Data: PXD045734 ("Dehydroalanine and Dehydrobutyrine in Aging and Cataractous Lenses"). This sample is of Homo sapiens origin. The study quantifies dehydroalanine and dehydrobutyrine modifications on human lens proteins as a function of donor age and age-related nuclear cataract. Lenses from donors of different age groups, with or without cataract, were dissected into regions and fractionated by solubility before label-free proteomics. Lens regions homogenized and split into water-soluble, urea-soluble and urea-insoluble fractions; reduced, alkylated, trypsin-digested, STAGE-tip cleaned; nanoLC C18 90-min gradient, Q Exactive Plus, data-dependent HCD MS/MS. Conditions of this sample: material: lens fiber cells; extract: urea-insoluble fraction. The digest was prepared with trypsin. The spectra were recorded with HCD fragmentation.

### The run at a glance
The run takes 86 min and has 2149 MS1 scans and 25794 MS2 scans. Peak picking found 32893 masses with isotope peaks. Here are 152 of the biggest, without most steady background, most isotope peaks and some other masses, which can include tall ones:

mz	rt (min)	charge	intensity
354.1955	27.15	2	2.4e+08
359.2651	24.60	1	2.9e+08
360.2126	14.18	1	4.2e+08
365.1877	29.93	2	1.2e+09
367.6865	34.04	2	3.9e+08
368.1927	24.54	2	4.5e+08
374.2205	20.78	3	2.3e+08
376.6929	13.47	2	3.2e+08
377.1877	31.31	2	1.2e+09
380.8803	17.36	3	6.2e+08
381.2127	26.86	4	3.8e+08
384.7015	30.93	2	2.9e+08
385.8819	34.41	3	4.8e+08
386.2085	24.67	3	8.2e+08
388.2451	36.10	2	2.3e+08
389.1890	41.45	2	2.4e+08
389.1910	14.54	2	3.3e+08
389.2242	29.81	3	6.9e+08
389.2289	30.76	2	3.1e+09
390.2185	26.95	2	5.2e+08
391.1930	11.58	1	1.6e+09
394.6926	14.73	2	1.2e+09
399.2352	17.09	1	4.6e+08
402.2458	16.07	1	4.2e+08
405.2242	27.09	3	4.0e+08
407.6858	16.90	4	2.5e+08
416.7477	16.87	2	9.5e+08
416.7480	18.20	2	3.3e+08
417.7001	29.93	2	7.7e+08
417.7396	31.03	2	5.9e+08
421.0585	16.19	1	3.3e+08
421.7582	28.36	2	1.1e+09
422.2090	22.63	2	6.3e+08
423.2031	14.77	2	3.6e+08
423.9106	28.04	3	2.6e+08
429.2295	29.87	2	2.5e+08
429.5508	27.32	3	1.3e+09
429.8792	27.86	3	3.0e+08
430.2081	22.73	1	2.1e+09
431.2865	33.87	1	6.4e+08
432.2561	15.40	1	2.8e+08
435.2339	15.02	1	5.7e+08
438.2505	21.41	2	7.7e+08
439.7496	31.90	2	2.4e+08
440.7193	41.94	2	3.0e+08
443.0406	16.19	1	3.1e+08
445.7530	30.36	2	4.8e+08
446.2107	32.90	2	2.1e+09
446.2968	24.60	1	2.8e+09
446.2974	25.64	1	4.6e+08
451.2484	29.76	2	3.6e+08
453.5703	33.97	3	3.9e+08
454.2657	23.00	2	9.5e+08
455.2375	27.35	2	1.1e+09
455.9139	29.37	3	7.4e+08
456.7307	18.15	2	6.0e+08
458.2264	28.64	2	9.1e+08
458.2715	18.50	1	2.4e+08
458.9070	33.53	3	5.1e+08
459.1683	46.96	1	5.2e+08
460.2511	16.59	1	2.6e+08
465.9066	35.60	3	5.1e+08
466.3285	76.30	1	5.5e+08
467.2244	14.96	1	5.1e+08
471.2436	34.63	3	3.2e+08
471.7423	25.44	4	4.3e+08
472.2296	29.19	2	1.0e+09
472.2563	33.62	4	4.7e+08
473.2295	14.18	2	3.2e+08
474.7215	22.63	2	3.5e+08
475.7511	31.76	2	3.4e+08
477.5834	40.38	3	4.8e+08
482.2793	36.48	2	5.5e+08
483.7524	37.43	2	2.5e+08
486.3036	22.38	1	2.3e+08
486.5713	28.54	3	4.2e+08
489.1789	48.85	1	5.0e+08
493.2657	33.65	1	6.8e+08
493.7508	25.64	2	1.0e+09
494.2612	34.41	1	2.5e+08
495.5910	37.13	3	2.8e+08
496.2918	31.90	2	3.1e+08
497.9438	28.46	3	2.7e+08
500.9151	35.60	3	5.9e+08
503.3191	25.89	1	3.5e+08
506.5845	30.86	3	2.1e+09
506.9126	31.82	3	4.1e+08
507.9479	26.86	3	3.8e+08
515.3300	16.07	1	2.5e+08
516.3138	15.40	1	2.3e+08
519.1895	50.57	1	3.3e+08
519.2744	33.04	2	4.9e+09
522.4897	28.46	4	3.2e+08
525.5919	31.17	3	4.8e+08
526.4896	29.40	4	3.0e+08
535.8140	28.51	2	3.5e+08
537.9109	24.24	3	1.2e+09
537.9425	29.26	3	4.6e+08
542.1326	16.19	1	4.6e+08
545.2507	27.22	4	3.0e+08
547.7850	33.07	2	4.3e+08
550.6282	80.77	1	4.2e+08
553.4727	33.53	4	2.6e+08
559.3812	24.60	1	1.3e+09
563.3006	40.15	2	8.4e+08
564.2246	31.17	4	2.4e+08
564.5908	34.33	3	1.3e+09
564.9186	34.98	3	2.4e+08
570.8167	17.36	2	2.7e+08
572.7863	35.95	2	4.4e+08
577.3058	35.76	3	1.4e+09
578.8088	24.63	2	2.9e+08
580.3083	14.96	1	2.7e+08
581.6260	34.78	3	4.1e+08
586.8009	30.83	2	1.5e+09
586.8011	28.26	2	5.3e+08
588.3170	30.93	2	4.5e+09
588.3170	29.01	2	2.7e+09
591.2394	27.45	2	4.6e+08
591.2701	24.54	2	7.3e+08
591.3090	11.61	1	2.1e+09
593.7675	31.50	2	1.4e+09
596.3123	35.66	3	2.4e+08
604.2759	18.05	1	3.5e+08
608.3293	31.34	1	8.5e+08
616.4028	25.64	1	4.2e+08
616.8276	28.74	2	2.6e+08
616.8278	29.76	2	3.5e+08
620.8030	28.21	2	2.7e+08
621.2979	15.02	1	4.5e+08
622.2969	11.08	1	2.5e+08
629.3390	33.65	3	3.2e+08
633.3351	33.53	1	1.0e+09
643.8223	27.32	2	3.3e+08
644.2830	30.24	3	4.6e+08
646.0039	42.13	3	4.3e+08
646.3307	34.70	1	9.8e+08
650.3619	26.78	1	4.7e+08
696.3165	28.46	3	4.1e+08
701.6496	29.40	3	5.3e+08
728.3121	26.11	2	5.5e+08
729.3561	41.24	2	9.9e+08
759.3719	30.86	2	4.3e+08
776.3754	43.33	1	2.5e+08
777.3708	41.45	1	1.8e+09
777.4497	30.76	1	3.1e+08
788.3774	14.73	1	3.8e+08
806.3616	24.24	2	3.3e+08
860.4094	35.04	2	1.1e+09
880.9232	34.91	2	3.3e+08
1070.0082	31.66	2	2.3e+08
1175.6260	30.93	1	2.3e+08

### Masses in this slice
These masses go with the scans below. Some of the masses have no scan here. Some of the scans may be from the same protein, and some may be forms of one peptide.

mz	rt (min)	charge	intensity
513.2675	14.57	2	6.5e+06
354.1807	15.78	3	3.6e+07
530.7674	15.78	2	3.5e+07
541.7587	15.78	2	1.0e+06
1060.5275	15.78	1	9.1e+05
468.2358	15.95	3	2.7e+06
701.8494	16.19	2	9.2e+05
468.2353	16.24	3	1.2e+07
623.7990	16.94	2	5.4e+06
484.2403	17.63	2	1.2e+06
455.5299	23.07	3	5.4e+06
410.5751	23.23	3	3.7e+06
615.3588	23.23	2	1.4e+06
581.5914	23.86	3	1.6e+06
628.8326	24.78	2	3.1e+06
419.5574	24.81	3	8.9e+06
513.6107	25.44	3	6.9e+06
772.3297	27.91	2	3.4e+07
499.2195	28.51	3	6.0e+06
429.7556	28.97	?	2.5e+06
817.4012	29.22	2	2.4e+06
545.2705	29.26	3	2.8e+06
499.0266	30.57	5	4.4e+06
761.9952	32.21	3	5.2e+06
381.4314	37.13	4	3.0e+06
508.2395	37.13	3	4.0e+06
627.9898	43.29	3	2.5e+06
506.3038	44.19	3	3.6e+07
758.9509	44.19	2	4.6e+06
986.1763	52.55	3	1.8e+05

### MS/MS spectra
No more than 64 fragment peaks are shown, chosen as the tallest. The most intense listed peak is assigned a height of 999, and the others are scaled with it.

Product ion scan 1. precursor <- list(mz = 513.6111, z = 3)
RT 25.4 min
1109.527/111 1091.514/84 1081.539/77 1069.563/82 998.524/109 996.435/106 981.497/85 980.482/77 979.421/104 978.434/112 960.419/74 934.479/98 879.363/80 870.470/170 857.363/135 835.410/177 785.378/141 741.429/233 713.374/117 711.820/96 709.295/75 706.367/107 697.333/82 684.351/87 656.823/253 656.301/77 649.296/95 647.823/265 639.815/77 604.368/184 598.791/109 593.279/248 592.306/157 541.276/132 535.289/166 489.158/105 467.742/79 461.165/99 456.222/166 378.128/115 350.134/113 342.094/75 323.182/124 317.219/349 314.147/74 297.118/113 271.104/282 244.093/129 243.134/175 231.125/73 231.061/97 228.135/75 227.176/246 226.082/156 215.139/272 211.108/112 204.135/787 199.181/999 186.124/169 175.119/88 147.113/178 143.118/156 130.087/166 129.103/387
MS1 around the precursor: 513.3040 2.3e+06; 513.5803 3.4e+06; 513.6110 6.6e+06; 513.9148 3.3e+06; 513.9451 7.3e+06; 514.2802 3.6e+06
Peak assignments: 129.103 y(1)-18 | 130.087 y(1)-17 | 147.113 y(1) | 186.124 y(2)-18 | 199.181 a(2) | 204.135 y(2) | 215.139 internal LE-28 | 226.082 internal EN-18 | 227.176 b(2) | 243.134 internal LE | 244.093 internal EN | 314.147 internal NAQ | 317.219 y(3) | 535.289 y(10)^2 | 592.306 y(11)^2 | 604.368 y(6) | 647.823 y(12)-18^2 | 656.823 y(12)^2 | 713.374 y(13)^2 | 741.429 y(7) | 870.470 y(8) | 981.497 y(9)-17 | 998.524 y(9) | 1069.563 y(10)
Shortlist:
1) LLENAQEHSTVIGK 99%
From: Gap junction alpha-3 protein (GJA3, Q9Y6H8)

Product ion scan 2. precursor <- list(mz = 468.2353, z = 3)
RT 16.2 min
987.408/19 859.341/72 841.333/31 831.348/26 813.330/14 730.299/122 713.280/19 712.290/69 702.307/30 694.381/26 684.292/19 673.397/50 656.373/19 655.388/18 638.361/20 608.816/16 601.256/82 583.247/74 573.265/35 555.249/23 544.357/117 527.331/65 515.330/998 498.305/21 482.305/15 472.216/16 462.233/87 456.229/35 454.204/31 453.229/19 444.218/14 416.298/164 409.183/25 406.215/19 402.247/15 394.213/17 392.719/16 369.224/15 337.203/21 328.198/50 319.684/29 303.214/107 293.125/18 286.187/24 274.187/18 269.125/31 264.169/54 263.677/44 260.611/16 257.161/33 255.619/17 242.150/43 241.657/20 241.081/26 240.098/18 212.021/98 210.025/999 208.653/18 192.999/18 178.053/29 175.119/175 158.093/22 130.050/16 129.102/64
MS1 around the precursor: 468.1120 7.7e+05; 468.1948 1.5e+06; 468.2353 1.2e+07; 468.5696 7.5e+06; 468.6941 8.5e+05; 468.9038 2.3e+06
Peak assignments: 158.093 y(1)-17 | 175.119 y(1) | 208.653 y(3)^2 | 264.169 y(4)-17^2 | 286.187 y(2)-17 | 303.214 y(2) | 328.198 y(5)-18^2 | 337.203 y(5)^2 | 392.719 y(6)-18^2 | 406.215 y(9)^3 | 416.298 y(3) | 444.218 a(3) | 454.204 b(3)-18 | 462.233 precursor-18^3 | 472.216 b(3) | 527.331 y(4)-17 | 544.357 y(4) | 573.265 a(4) | 583.247 b(4)-18 | 601.256 b(4) | 608.816 y(9)^2 | 655.388 y(5)-18 | 656.373 y(5)-17 | 673.397 y(5) | 702.307 a(5) | 712.290 b(5)-18 | 713.280 b(5)-17 | 730.299 b(5) | 831.348 a(6) | 841.333 b(6)-18 | 859.341 b(6) | 987.408 b(7)
Shortlist:
1) [Carbamidomethyl]-EREEEEQLKR 85%
From: Gap junction alpha-3 protein (GJA3, Q9Y6H8)

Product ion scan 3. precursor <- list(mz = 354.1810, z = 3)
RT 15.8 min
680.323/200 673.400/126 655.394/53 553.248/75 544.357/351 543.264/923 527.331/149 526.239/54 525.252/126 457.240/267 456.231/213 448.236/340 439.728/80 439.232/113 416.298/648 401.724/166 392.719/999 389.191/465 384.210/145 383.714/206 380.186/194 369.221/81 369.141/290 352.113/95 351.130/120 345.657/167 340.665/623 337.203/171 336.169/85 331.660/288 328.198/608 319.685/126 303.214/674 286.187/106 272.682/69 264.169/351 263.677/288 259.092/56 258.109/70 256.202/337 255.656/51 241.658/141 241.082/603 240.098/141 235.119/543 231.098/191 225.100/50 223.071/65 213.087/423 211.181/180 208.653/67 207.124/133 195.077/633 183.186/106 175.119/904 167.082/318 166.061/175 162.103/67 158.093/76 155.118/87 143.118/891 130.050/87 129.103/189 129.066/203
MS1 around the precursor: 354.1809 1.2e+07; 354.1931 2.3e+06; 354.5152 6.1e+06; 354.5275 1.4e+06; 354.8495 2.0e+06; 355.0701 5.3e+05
Compared with scan 2, the neutral mass is about 342.16 Da lighter. Recurring here: that scan's y(1), y(2), y(3), y(3)^2, y(4), y(5) and y(5)^2. Moved by the same mass: that scan's b(4) to 259.092 (b(2) here).
Peak assignments: 158.093 y(1)-17 | 175.119 y(1) | 208.653 y(3)^2 | 231.098 a(2) | 241.082 b(2)-18 | 259.092 b(2) | 264.169 y(4)-17^2 | 272.682 y(4)^2 | 286.187 y(2)-17 | 303.214 y(2) | 328.198 y(5)-18^2 | 337.203 y(5)^2 | 392.719 y(6)-18^2 | 401.724 y(6)^2 | 416.298 y(3) | 457.240 y(7)-18^2 | 527.331 y(4)-17 | 544.357 y(4) | 655.394 y(5)-18 | 673.400 y(5)
Shortlist:
1) EEEEQLKR 99%
From: Gap junction alpha-3 protein (GJA3, Q9Y6H8)

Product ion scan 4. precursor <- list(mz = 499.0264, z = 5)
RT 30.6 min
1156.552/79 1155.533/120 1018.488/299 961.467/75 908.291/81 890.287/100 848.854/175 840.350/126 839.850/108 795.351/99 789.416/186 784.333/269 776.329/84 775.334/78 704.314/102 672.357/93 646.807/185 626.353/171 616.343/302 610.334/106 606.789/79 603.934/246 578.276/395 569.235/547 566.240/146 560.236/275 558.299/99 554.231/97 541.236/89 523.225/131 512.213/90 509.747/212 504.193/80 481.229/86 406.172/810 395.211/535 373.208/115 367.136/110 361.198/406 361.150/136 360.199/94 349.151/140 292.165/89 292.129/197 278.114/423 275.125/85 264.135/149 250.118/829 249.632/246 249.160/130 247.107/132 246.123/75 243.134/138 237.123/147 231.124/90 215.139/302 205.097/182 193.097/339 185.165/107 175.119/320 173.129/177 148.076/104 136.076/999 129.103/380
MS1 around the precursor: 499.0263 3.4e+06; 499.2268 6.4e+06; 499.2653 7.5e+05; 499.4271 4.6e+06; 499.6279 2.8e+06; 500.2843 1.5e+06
Peak assignments: 136.076 imm Y | 175.119 y(1) | 215.139 internal LE-28 | 243.134 internal LE | 249.632 y(3)^2 | 250.118 a(2) | 264.135 internal YQ-28 | 275.125 internal HH | 278.114 b(2) | 292.129 internal YQ | 292.165 internal YK | 361.198 y(2) | 367.136 internal HGGD | 395.211 y(5)^2 | 406.172 b(3) | 509.747 y(8)^2 | 523.225 y(12)^3 | 541.236 a(4) | 566.240 y(13)^3 | 569.235 b(4) | 578.276 y(9)^2 | 603.934 y(14)^3 | 626.353 y(4) | 646.807 y(10)^2 | 704.314 y(11)^2 | 775.334 y(12)-18^2 | 784.333 y(12)^2 | 789.416 y(5) | 839.850 y(13)-18^2 | 840.350 y(13)-17^2 | 848.854 y(13)^2 | 961.467 y(7) | 1018.488 y(8)
Shortlist:
1) [Carbamidomethyl]-GYQYILEC[Carbamidomethyl]DHHGGDYKHWR 75%
From: Beta-crystallin A3 (CRYBA1, P05813), if the peptide is right

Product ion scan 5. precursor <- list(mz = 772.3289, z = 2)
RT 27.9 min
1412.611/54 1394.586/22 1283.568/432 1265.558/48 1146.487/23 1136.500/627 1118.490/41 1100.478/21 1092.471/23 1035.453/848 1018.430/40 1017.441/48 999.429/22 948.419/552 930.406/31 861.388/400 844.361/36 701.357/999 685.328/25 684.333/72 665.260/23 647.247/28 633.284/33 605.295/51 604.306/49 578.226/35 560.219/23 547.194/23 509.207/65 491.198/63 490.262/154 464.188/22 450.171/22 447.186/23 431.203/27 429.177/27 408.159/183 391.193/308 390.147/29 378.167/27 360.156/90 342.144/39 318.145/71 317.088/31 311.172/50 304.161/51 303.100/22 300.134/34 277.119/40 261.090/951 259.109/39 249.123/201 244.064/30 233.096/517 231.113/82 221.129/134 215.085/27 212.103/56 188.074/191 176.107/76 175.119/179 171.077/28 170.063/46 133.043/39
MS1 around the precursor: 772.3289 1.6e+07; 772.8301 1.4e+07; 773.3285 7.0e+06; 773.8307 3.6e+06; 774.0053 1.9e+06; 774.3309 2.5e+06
Peak assignments: 133.043 imm C(cam) | 175.119 y(1) | 212.103 internal PN | 221.129 internal FT-28 | 231.113 internal FT-18 | 233.096 a(2) | 249.123 internal FT | 259.109 internal EF-18 | 261.090 b(2) | 277.119 internal EF | 304.161 y(2) | 311.172 internal PNV | 360.156 internal EFT-18 | 378.167 internal EFT | 390.147 b(3)-18 | 391.193 y(3) | 408.159 b(3) | 431.203 y(7)^2 | 490.262 y(4) | 491.198 b(4)-18 | 509.207 b(4) | 578.226 b(5)-18 | 604.306 y(5) | 633.284 y(11)-18^2 | 665.260 b(6)-18 | 684.333 y(6)-17 | 701.357 y(6) | 844.361 y(7)-17 | 861.388 y(7) | 930.406 y(8)-18 | 948.419 y(8) | 1017.441 y(9)-18 | 1018.430 y(9)-17 | 1035.453 y(9) | 1118.490 y(10)-18 | 1136.500 y(10) | 1265.558 y(11)-18 | 1283.568 y(11) | 1412.611 y(12)
Shortlist:
1) MEFTSSC[Carbamidomethyl]PNVSER 99%
From: Beta-crystallin A3 (CRYBA1, P05813)

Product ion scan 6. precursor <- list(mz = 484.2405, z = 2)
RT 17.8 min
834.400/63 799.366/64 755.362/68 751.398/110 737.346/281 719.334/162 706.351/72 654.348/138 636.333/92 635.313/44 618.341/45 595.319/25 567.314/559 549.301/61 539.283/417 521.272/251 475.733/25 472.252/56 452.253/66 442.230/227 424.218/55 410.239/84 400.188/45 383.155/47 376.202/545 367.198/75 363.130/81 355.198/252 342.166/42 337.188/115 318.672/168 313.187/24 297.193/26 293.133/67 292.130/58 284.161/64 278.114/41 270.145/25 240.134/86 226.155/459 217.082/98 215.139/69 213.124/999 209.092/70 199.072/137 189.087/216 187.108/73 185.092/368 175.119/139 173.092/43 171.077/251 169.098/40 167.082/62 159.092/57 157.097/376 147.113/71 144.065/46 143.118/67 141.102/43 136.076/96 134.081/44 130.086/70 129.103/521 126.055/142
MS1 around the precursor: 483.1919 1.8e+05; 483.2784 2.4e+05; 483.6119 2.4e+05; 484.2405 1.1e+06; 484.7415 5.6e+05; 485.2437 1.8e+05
Peak assignments: 157.097 internal SP-28 | 167.082 internal SP-18 | 185.092 internal SP | 189.087 a(2) | 199.072 b(2)-18 | 213.124 y(2) | 217.082 b(2) | 226.155 internal PK | 284.161 y(5)^2 | 313.187 internal SPK | 318.672 y(6)-18^2 | 337.188 internal PKE-18 | 342.166 y(3) | 355.198 internal PKE | 367.198 y(7)-18^2 | 376.202 y(7)^2 | 383.155 b(4)-18 | 410.239 internal PSPK | 442.230 internal SPKE | 452.253 y(4)-18 | 539.283 internal PSPKE | 549.301 y(5)-18 | 567.314 y(5) | 636.333 y(6)-18 | 654.348 y(6) | 737.346 b(7)-18 | 751.398 y(7) | 755.362 b(7) | 834.400 b(8)-18
Shortlist:
1) ESPSPKEPP 99%
From: Gap junction alpha-3 protein (GJA3, Q9Y6H8)

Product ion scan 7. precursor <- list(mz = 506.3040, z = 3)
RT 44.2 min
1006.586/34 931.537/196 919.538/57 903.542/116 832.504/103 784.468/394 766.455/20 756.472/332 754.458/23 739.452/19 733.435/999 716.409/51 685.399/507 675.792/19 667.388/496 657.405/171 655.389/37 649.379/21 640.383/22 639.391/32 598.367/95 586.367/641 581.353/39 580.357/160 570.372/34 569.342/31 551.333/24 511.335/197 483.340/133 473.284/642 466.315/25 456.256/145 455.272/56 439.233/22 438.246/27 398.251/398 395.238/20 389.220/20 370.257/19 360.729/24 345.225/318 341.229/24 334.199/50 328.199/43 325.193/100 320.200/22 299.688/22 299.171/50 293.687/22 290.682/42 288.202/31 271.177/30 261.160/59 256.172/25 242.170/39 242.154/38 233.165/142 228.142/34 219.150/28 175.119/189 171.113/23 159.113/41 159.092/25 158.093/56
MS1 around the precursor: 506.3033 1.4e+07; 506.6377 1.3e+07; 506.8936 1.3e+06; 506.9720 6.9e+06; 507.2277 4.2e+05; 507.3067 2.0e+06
Peak assignments: 158.093 y(1)-17 | 171.113 internal LG | 175.119 y(1) | 233.165 internal FL-28 | 256.172 b(5)^2 | 261.160 internal FL | 271.177 y(2)-17 | 288.202 y(2) | 290.682 b(6)-18^2 | 293.687 y(5)^2 | 299.171 internal LQG | 299.688 b(6)^2 | 328.199 y(3)-17 | 334.199 b(7)-18^2 | 341.229 b(3) | 345.225 y(3) | 370.257 a(4) | 389.220 internal FLQ | 398.251 b(4) | 455.272 y(4)-18 | 456.256 y(4)-17 | 473.284 y(4) | 483.340 a(5) | 511.335 b(5) | 569.342 y(5)-17 | 570.372 a(6) | 580.357 b(6)-18 | 586.367 y(5) | 598.367 b(6) | 657.405 a(7) | 667.388 b(7)-18 | 685.399 b(7) | 716.409 y(6)-17 | 733.435 y(6) | 756.472 a(8) | 766.455 b(8)-18 | 784.468 b(8) | 832.504 y(7) | 903.542 a(9) | 919.538 y(8) | 931.537 b(9)
Shortlist:
1) RALGISSVFLQGLR 99%
From: Phakinin (BFSP2, Q13515)

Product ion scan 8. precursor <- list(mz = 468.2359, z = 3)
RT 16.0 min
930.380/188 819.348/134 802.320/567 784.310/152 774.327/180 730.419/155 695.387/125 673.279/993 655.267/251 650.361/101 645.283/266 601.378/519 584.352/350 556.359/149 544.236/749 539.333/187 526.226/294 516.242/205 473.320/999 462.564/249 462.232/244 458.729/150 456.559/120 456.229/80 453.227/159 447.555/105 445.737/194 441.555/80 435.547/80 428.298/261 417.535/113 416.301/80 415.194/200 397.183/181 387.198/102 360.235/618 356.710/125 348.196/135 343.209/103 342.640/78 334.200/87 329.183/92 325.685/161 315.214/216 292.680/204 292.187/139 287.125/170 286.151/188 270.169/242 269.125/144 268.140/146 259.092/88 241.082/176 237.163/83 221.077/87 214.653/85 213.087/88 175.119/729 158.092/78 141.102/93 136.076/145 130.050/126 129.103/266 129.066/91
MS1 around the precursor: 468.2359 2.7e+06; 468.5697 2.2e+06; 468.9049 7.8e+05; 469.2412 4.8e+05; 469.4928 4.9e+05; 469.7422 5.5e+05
Peak assignments: 158.092 y(1)-17 | 175.119 y(1) | 237.163 y(3)^2 | 241.082 internal EE-18 | 259.092 internal EE | 268.140 b(2)-18 | 269.125 b(2)-17 | 286.151 b(2) | 292.680 y(4)-17^2 | 343.209 y(2)-17 | 356.710 y(5)-18^2 | 360.235 y(2) | 387.198 a(3) | 397.183 b(3)-18 | 415.194 b(3) | 462.232 precursor-18^3 | 462.564 precursor-17^3 | 473.320 y(3) | 516.242 a(4) | 526.226 b(4)-18 | 544.236 b(4) | 584.352 y(4)-17 | 601.378 y(4) | 645.283 a(5) | 655.267 b(5)-18 | 673.279 b(5) | 730.419 y(5) | 774.327 a(6) | 784.310 b(6)-18 | 802.320 b(6) | 930.380 b(7)
Shortlist:
1) EREEEEQLK[Carbamidomethyl]R 90%
From: Gap junction alpha-3 protein (GJA3, Q9Y6H8)

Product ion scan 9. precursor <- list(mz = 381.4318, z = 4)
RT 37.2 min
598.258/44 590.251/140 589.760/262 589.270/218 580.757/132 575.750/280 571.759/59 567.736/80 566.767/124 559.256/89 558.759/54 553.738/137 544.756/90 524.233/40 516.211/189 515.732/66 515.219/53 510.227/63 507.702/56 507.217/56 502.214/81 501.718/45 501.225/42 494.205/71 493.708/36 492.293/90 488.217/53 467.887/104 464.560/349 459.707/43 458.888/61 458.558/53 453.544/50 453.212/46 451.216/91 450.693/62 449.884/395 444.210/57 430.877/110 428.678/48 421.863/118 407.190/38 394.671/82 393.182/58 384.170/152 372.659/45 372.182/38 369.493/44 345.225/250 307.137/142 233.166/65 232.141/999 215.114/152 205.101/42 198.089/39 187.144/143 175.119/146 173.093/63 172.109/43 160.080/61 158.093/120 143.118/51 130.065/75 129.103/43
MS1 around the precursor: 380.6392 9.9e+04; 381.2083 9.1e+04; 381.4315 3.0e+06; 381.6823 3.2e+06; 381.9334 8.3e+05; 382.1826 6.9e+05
Peak assignments: 158.093 y(1)-17 | 175.119 y(1) | 205.101 a(2) | 215.114 y(2)-17 | 232.141 y(2) | 345.225 y(3) | 393.182 y(9)^3 | 430.877 y(10)^3 | 451.216 y(7)^2 | 464.560 y(11)^3 | 492.293 y(4) | 507.702 b(8)-17^2 | 515.732 y(8)^2 | 516.211 b(8)^2 | 580.757 y(9)-17^2 | 589.270 y(9)^2
Shortlist:
1) MTIFEKENFIGR and a calcium ion in place of two protons (+37.947 Da), position not fixed by the fragments 90%
From: Beta-crystallin A3 (CRYBA1, P05813)

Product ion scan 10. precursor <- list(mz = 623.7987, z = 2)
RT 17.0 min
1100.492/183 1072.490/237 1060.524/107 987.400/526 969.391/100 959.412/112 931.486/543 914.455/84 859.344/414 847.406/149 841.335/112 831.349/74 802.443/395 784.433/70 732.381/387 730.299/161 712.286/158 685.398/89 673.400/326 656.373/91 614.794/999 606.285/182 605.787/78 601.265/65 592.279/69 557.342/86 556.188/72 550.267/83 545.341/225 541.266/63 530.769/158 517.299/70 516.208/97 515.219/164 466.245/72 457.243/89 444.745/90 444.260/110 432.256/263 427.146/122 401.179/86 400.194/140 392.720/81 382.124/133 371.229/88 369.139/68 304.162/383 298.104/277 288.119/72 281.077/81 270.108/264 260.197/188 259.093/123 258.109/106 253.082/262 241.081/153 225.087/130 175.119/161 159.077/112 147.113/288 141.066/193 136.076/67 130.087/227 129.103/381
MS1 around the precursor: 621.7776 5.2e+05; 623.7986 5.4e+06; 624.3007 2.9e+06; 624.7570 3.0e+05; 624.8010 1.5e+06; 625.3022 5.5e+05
Peak assignments: 129.103 y(1)-18 | 130.087 y(1)-17 | 147.113 y(1) | 159.077 a(1) | 260.197 y(2) | 371.229 y(3)-17 | 517.299 y(4) | 530.769 y(8)^2 | 601.265 b(4) | 614.794 precursor-18^2 | 712.286 b(5)-18 | 730.299 b(5) | 831.349 a(6) | 841.335 b(6)-18 | 859.344 b(6) | 959.412 a(7) | 969.391 b(7)-18 | 987.400 b(7) | 1060.524 y(8) | 1072.490 a(8) | 1100.492 b(8)
Shortlist:
1) E[Carbamidomethyl]REEEEQLK 50%
2) [Carbamidomethyl]-EREEEEQLK 20%
3) [Carbamidomethyl]-EEREEEQLK 15%
From: Gap junction alpha-3 protein (GJA3, Q9Y6H8), if the peptide is right

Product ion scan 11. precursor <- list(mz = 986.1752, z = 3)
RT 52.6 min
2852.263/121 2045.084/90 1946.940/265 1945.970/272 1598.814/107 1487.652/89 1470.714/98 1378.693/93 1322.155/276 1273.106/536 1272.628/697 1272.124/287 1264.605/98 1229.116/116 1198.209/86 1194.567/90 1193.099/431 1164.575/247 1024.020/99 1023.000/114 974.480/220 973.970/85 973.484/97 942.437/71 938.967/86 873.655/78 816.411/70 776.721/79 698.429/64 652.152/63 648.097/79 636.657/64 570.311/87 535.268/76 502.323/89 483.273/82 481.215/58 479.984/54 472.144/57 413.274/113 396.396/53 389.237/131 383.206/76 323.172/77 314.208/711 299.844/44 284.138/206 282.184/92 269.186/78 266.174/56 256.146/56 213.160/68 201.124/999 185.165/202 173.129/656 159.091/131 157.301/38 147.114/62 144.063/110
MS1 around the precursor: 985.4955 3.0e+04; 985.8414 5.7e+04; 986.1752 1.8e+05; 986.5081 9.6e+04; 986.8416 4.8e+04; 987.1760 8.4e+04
Peak assignments: -
Shortlist: no reliable match

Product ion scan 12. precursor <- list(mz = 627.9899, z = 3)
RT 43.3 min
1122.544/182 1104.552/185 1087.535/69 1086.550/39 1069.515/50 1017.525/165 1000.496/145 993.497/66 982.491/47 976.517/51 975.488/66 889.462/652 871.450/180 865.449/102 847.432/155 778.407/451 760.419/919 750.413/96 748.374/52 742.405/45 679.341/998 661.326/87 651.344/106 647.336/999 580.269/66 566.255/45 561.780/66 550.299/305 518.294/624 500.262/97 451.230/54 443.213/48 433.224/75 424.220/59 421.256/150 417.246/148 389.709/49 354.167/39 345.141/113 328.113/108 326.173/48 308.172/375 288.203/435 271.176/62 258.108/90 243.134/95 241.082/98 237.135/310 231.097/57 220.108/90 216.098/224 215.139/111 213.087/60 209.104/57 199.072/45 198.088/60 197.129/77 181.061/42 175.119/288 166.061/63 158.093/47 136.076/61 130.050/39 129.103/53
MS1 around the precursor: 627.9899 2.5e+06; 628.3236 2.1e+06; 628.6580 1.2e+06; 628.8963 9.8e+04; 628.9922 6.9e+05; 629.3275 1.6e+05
Peak assignments: 158.093 y(1)-17 | 175.119 y(1) | 198.088 internal SQ-18 | 209.104 internal HA | 213.087 internal ET-18 | 215.139 internal LE-28 | 216.098 internal SQ | 231.097 internal ET | 237.135 b(2) | 243.134 internal LE | 258.108 internal QE | 271.176 y(2)-17 | 288.203 y(2) | 308.172 b(3) | 345.141 internal SQE | 389.709 b(7)^2 | 417.246 y(3) | 421.256 b(4) | 424.220 b(8)-18^2 | 433.224 b(8)^2 | 443.213 internal ALEQ[Deamidated] | 451.230 internal HALE | 500.262 y(8)-18^2 | 518.294 y(4) | 550.299 b(5) | 561.780 b(10)^2 | 647.336 y(5) | 651.344 a(6) | 661.326 b(6)-18 | 679.341 b(6) | 742.405 y(6)-18 | 750.413 a(7) | 760.419 y(6) | 778.407 b(7) | 847.432 b(8)-18 | 865.449 b(8) | 871.450 y(7)-18 | 889.462 y(7) | 975.488 b(9)-18 | 993.497 b(9) | 1000.496 y(8)-17 | 1017.525 y(8) | 1086.550 y(9)-18 | 1087.535 y(9)-17 | 1104.552 y(9) | 1122.544 b(10)
Shortlist:
1) VHALEQ[Deamidated]VSQELETQ[Deamidated]LR 99%
From: Phakinin (BFSP2, Q13515)

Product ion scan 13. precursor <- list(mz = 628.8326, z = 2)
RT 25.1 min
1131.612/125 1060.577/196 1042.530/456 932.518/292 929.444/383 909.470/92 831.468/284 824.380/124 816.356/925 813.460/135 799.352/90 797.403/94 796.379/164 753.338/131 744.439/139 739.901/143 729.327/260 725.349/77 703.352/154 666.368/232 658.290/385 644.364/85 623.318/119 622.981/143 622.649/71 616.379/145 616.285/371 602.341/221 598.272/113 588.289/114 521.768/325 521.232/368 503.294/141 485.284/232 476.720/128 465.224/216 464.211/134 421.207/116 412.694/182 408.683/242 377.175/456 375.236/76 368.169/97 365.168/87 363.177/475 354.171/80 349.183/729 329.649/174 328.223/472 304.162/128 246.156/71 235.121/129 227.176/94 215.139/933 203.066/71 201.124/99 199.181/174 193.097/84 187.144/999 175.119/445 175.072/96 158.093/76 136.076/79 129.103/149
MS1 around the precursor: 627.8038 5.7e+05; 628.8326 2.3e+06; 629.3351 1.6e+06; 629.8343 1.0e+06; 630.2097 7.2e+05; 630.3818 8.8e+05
Peak assignments: 158.093 y(1)-17 | 175.072 internal SS | 175.119 y(1) | 187.144 a(2) | 199.181 internal IL-28 | 201.124 internal IS | 203.066 internal N[Deamidated]S | 215.139 b(2) | 227.176 internal IL | 328.223 b(3) | 329.649 y(6)^2 | 349.183 y(3) | 365.168 y(7)^2 | 408.683 y(8)^2 | 464.211 y(4) | 465.224 y(9)^2 | 521.232 y(5) | 521.768 y(10)^2 | 658.290 y(6) | 729.327 y(7) | 816.356 y(8) | 929.444 y(9) | 1042.530 y(10)
Shortlist:
1) TILISAHGN[Deamidated]SSR 99%
From: Bisphosphoglycerate mutase (BPGM, P07738)

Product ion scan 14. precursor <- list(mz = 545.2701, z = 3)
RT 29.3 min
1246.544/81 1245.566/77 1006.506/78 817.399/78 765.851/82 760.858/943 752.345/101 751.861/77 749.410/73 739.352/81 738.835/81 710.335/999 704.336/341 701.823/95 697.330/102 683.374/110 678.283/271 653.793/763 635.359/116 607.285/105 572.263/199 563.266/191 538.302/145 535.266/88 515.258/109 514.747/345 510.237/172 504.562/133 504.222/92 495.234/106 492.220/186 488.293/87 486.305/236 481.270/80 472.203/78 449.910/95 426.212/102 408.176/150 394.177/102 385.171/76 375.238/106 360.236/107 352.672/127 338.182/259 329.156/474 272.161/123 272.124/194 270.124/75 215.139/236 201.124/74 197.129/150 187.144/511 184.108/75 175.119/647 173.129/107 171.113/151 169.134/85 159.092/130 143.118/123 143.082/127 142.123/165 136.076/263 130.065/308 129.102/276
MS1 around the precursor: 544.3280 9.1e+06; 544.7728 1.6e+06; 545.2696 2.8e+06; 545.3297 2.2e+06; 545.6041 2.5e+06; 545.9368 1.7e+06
Peak assignments: 136.076 imm Y | 175.119 y(1) | 187.144 a(2) | 197.129 b(2)-18 | 215.139 b(2) | 360.236 y(3) | 488.293 y(4) | 514.747 y(8)^2 | 572.263 y(9)^2 | 635.359 y(5) | 653.793 y(10)^2 | 701.823 y(11)-17^2 | 710.335 y(11)^2 | 749.410 y(6) | 751.861 y(12)-18^2 | 752.345 y(12)-17^2 | 760.858 y(12)^2 | 817.399 precursor^2
Shortlist:
1) ITIYDQENFQGKR, carrying a sodium ion in place of a proton (+21.982 Da) at an undetermined site 90%
From: Beta-crystallin A3 (CRYBA1, P05813)

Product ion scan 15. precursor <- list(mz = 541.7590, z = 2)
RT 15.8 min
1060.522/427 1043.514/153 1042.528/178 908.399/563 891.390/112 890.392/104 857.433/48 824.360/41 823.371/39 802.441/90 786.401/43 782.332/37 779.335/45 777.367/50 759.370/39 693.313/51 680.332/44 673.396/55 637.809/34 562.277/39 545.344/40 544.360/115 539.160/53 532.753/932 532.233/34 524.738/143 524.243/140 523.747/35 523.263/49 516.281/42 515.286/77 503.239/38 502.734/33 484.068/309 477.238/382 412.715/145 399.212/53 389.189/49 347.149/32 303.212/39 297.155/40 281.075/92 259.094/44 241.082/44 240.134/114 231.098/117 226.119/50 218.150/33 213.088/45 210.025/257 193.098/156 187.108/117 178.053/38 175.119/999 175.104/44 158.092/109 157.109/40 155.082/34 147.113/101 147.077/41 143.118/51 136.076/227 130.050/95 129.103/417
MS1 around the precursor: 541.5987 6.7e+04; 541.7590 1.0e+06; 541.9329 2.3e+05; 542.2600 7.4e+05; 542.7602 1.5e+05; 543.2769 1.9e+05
Against scan 3, the neutral mass is about 21.98 Da heavier. The peaks in common include scan 3's y(1), y(2), y(4) and y(5). Shifted by that mass: scan 3's b(2) to 281.075.
Peak assignments: 157.109 y(1)-18 | 158.092 y(1)-17 | 175.119 y(1) | 231.098 internal EE-28 | 241.082 internal EE-18 | 259.094 internal EE | 281.075 b(2) | 303.212 y(2) | 477.238 y(7)^2 | 532.753 precursor-18^2 | 539.160 b(4) | 544.360 y(4) | 673.396 y(5) | 802.441 y(6) | 890.392 b(7)-18 | 891.390 b(7)-18 iso1 | 908.399 b(7)
Shortlist:
1) EEEEQLKR, carrying a sodium ion in place of a proton (+21.982 Da) at an undetermined site 90%
From: Gap junction alpha-3 protein (GJA3, Q9Y6H8)

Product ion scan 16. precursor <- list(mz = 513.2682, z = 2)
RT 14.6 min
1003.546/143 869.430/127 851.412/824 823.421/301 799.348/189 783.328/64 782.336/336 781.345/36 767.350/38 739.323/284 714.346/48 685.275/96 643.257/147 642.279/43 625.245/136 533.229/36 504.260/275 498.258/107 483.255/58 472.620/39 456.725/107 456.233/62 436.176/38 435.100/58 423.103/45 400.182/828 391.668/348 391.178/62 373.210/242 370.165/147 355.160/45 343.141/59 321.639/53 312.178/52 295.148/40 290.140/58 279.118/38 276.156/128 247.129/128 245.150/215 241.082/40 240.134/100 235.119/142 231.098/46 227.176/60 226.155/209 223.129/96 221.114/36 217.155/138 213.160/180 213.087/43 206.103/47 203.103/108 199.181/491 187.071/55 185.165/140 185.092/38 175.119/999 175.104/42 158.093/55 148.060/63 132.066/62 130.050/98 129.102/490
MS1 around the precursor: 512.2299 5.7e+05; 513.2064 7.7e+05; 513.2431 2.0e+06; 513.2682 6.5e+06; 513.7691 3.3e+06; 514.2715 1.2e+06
Peak assignments: 129.102 a(1) | 158.093 y(1)-17 | 175.119 y(1) | 295.148 y(2)-17 | 312.178 y(2) | 400.182 b(3) | 498.258 y(3) | 504.260 precursor-18^2 | 714.346 b(5) | 823.421 a(6) | 851.412 b(6) | 869.430 y(6)
Shortlist:
1) [Carbamidomethyl]-VENKWHR 90%
From: Tudor domain-containing protein 7 (TDRD7, Q8NHU6)

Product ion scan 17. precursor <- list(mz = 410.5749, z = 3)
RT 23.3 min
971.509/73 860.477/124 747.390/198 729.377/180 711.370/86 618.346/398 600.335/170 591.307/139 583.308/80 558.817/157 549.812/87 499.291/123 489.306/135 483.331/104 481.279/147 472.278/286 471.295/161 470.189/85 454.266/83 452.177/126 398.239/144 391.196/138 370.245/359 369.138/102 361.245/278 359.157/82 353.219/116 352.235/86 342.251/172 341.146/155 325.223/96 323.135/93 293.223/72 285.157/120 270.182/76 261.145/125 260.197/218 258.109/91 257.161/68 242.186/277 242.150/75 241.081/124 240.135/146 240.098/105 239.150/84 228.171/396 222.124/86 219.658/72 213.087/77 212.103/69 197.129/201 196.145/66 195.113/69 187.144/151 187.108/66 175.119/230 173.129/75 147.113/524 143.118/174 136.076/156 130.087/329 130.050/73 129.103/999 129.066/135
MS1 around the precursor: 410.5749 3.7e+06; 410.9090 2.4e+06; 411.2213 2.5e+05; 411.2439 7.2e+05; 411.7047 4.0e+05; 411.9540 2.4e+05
Peak assignments: 129.103 y(1)-18 | 130.087 y(1)-17 | 147.113 y(1) | 240.098 internal EQ-18 | 242.150 internal QI | 242.186 b(2) | 257.161 internal KQ | 258.109 internal EQ | 260.197 y(2) | 341.146 internal EQT-18 | 342.251 a(3) | 352.235 b(3)-18 | 353.219 b(3)-17 | 359.157 internal EQT | 361.245 y(3) | 370.245 b(3) | 471.295 y(4)-18 | 472.278 y(4)-17 | 483.331 b(4) | 489.306 y(4) | 499.291 internal KQIE | 549.812 y(9)-18^2 | 558.817 y(9)^2 | 600.335 y(5)-18 | 618.346 y(5) | 729.377 y(6)-18 | 747.390 y(6) | 860.477 y(7) | 971.509 y(8)-17
Shortlist:
1) LKQIEEQTIK 99%
From: Radixin (RDX, P35241)

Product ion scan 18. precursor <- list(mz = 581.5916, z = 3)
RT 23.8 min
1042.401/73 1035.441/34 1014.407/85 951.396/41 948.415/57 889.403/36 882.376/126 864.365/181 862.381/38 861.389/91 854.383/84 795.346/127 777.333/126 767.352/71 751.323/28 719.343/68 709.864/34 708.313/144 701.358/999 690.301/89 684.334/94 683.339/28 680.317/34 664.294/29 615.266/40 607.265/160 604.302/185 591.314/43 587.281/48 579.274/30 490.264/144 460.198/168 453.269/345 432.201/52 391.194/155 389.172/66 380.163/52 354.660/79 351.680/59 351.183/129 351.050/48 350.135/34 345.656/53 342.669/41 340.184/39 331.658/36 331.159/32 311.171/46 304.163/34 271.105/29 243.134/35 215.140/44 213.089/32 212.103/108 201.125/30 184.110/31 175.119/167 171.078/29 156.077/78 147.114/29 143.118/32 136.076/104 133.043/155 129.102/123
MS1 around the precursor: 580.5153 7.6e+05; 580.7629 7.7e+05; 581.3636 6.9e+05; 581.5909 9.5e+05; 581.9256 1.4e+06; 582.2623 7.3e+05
Relative to scan 5, the neutral mass is about 199.11 Da heavier. The peaks in common include that scan's y(2), y(3), y(4), y(5), y(6), y(7), y(8) and y(9). Moved by the same mass: that scan's b(2) to 460.198 (b(3) here), b(3) to 607.265 (b(4) here), b(4) to 708.313 (b(5) here).
Peak assignments: 133.043 imm C(cam) | 175.119 y(1) | 184.110 internal PN-28 | 212.103 internal PN | 304.163 y(2) | 311.171 internal PNV | 331.159 b(2) | 342.669 y(6)-17^2 | 345.656 b(5)-18^2 | 351.183 y(6)^2 | 354.660 b(5)^2 | 389.172 b(6)-18^2 | 391.194 y(3) | 432.201 a(3) | 460.198 b(3) | 490.264 y(4) | 579.274 a(4) | 587.281 y(5)-17 | 604.302 y(5) | 607.265 b(4) | 680.317 a(5) | 683.339 y(6)-18 | 684.334 y(6)-17 | 690.301 b(5)-18 | 701.358 y(6) | 708.313 b(5) | 767.352 a(6) | 777.333 b(6)-18 | 795.346 b(6) | 854.383 a(7) | 861.389 y(7) | 864.365 b(7)-18 | 882.376 b(7) | 948.415 y(8) | 1014.407 a(8) | 1035.441 y(9) | 1042.401 b(8)
Shortlist:
1) [Carbamyl]-RMEFTSSC[Carbamidomethyl]PNVSER 90%
From: Beta-crystallin A3 (CRYBA1, P05813)

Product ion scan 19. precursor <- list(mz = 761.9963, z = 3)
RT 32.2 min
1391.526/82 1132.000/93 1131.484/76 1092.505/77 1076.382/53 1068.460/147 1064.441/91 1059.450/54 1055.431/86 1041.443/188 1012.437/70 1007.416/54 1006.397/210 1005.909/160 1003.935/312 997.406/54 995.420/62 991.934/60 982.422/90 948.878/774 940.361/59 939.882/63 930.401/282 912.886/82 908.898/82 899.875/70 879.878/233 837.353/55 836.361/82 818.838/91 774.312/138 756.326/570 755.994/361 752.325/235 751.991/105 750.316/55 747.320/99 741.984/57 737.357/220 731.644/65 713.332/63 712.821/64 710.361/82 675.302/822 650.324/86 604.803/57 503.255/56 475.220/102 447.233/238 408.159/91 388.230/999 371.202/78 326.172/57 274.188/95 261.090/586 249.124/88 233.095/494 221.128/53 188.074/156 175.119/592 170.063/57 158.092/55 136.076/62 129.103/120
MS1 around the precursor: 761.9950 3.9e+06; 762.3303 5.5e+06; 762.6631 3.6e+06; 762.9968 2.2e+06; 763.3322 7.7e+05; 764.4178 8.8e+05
Peak assignments: -
Shortlist: unknown

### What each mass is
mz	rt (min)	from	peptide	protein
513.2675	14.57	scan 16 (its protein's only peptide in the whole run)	[Carbamidomethyl]-VENKWHR	TDRD7 (rests on one peptide)
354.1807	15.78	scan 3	EEEEQLKR	GJA3
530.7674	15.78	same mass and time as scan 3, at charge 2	EEEEQLKR	GJA3
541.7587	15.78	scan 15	EEEEQLKR + a sodium ion in place of a proton (+21.982 Da) (site open)	GJA3
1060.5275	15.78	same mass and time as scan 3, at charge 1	EEEEQLKR	GJA3
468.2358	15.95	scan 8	EREEEEQLK[Carbamidomethyl]R	GJA3
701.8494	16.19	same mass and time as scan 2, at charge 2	[Carbamidomethyl]-EREEEEQLKR	GJA3
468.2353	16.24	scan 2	[Carbamidomethyl]-EREEEEQLKR	GJA3
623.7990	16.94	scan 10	E[Carbamidomethyl]REEEEQLK (only a guess)	GJA3, if the peptide is right
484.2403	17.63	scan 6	ESPSPKEPP	GJA3
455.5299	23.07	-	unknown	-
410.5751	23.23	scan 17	LKQIEEQTIK	RDX
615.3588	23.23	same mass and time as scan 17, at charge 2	LKQIEEQTIK	RDX
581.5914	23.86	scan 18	[Carbamyl]-RMEFTSSC[Carbamidomethyl]PNVSER	CRYBA1
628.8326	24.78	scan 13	TILISAHGN[Deamidated]SSR	BPGM
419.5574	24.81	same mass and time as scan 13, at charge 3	TILISAHGN[Deamidated]SSR	BPGM
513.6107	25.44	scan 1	LLENAQEHSTVIGK	GJA3
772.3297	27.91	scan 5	MEFTSSC[Carbamidomethyl]PNVSER	CRYBA1
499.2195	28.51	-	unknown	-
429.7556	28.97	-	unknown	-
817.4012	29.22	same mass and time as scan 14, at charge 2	ITIYDQENFQGKR with a sodium ion in place of a proton (+21.982 Da) (unlocalised)	CRYBA1
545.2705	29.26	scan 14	ITIYDQENFQGKR with a sodium ion in place of a proton (+21.982 Da) (unlocalised)	CRYBA1
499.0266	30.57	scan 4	[Carbamidomethyl]-GYQYILEC[Carbamidomethyl]DHHGGDYKHWR (uncertain)	CRYBA1, if the peptide is right
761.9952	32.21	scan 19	unknown	-
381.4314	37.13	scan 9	MTIFEKENFIGR with a calcium ion in place of two protons (+37.947 Da); the site is not settled	CRYBA1
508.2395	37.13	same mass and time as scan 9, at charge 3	MTIFEKENFIGR and a calcium ion in place of two protons (+37.947 Da), position not fixed by the fragments	CRYBA1
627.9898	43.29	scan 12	VHALEQ[Deamidated]VSQELETQ[Deamidated]LR	BFSP2
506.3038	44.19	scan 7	RALGISSVFLQGLR	BFSP2
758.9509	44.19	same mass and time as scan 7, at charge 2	RALGISSVFLQGLR	BFSP2
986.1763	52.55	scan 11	unknown	-

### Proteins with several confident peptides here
- Scans 1, 2, 3, 6, 8 and 15: 4 peptides of Gap junction alpha-3 protein (GJA3, Q9Y6H8). These scans cover residues 10-23 and 108-126 of its 435 residues. Scan 10 may belong here too.
- Scans 5, 9, 14 and 18: 4 peptides of Beta-crystallin A3 (CRYBA1, P05813). These scans cover residues 33-58 and 126-137 of its 215 residues. Scan 4 may belong here too.
- Scans 7 and 12: 2 peptides of Phakinin (BFSP2, Q13515). These scans cover residues 76-89 and 122-137 of its 415 residues.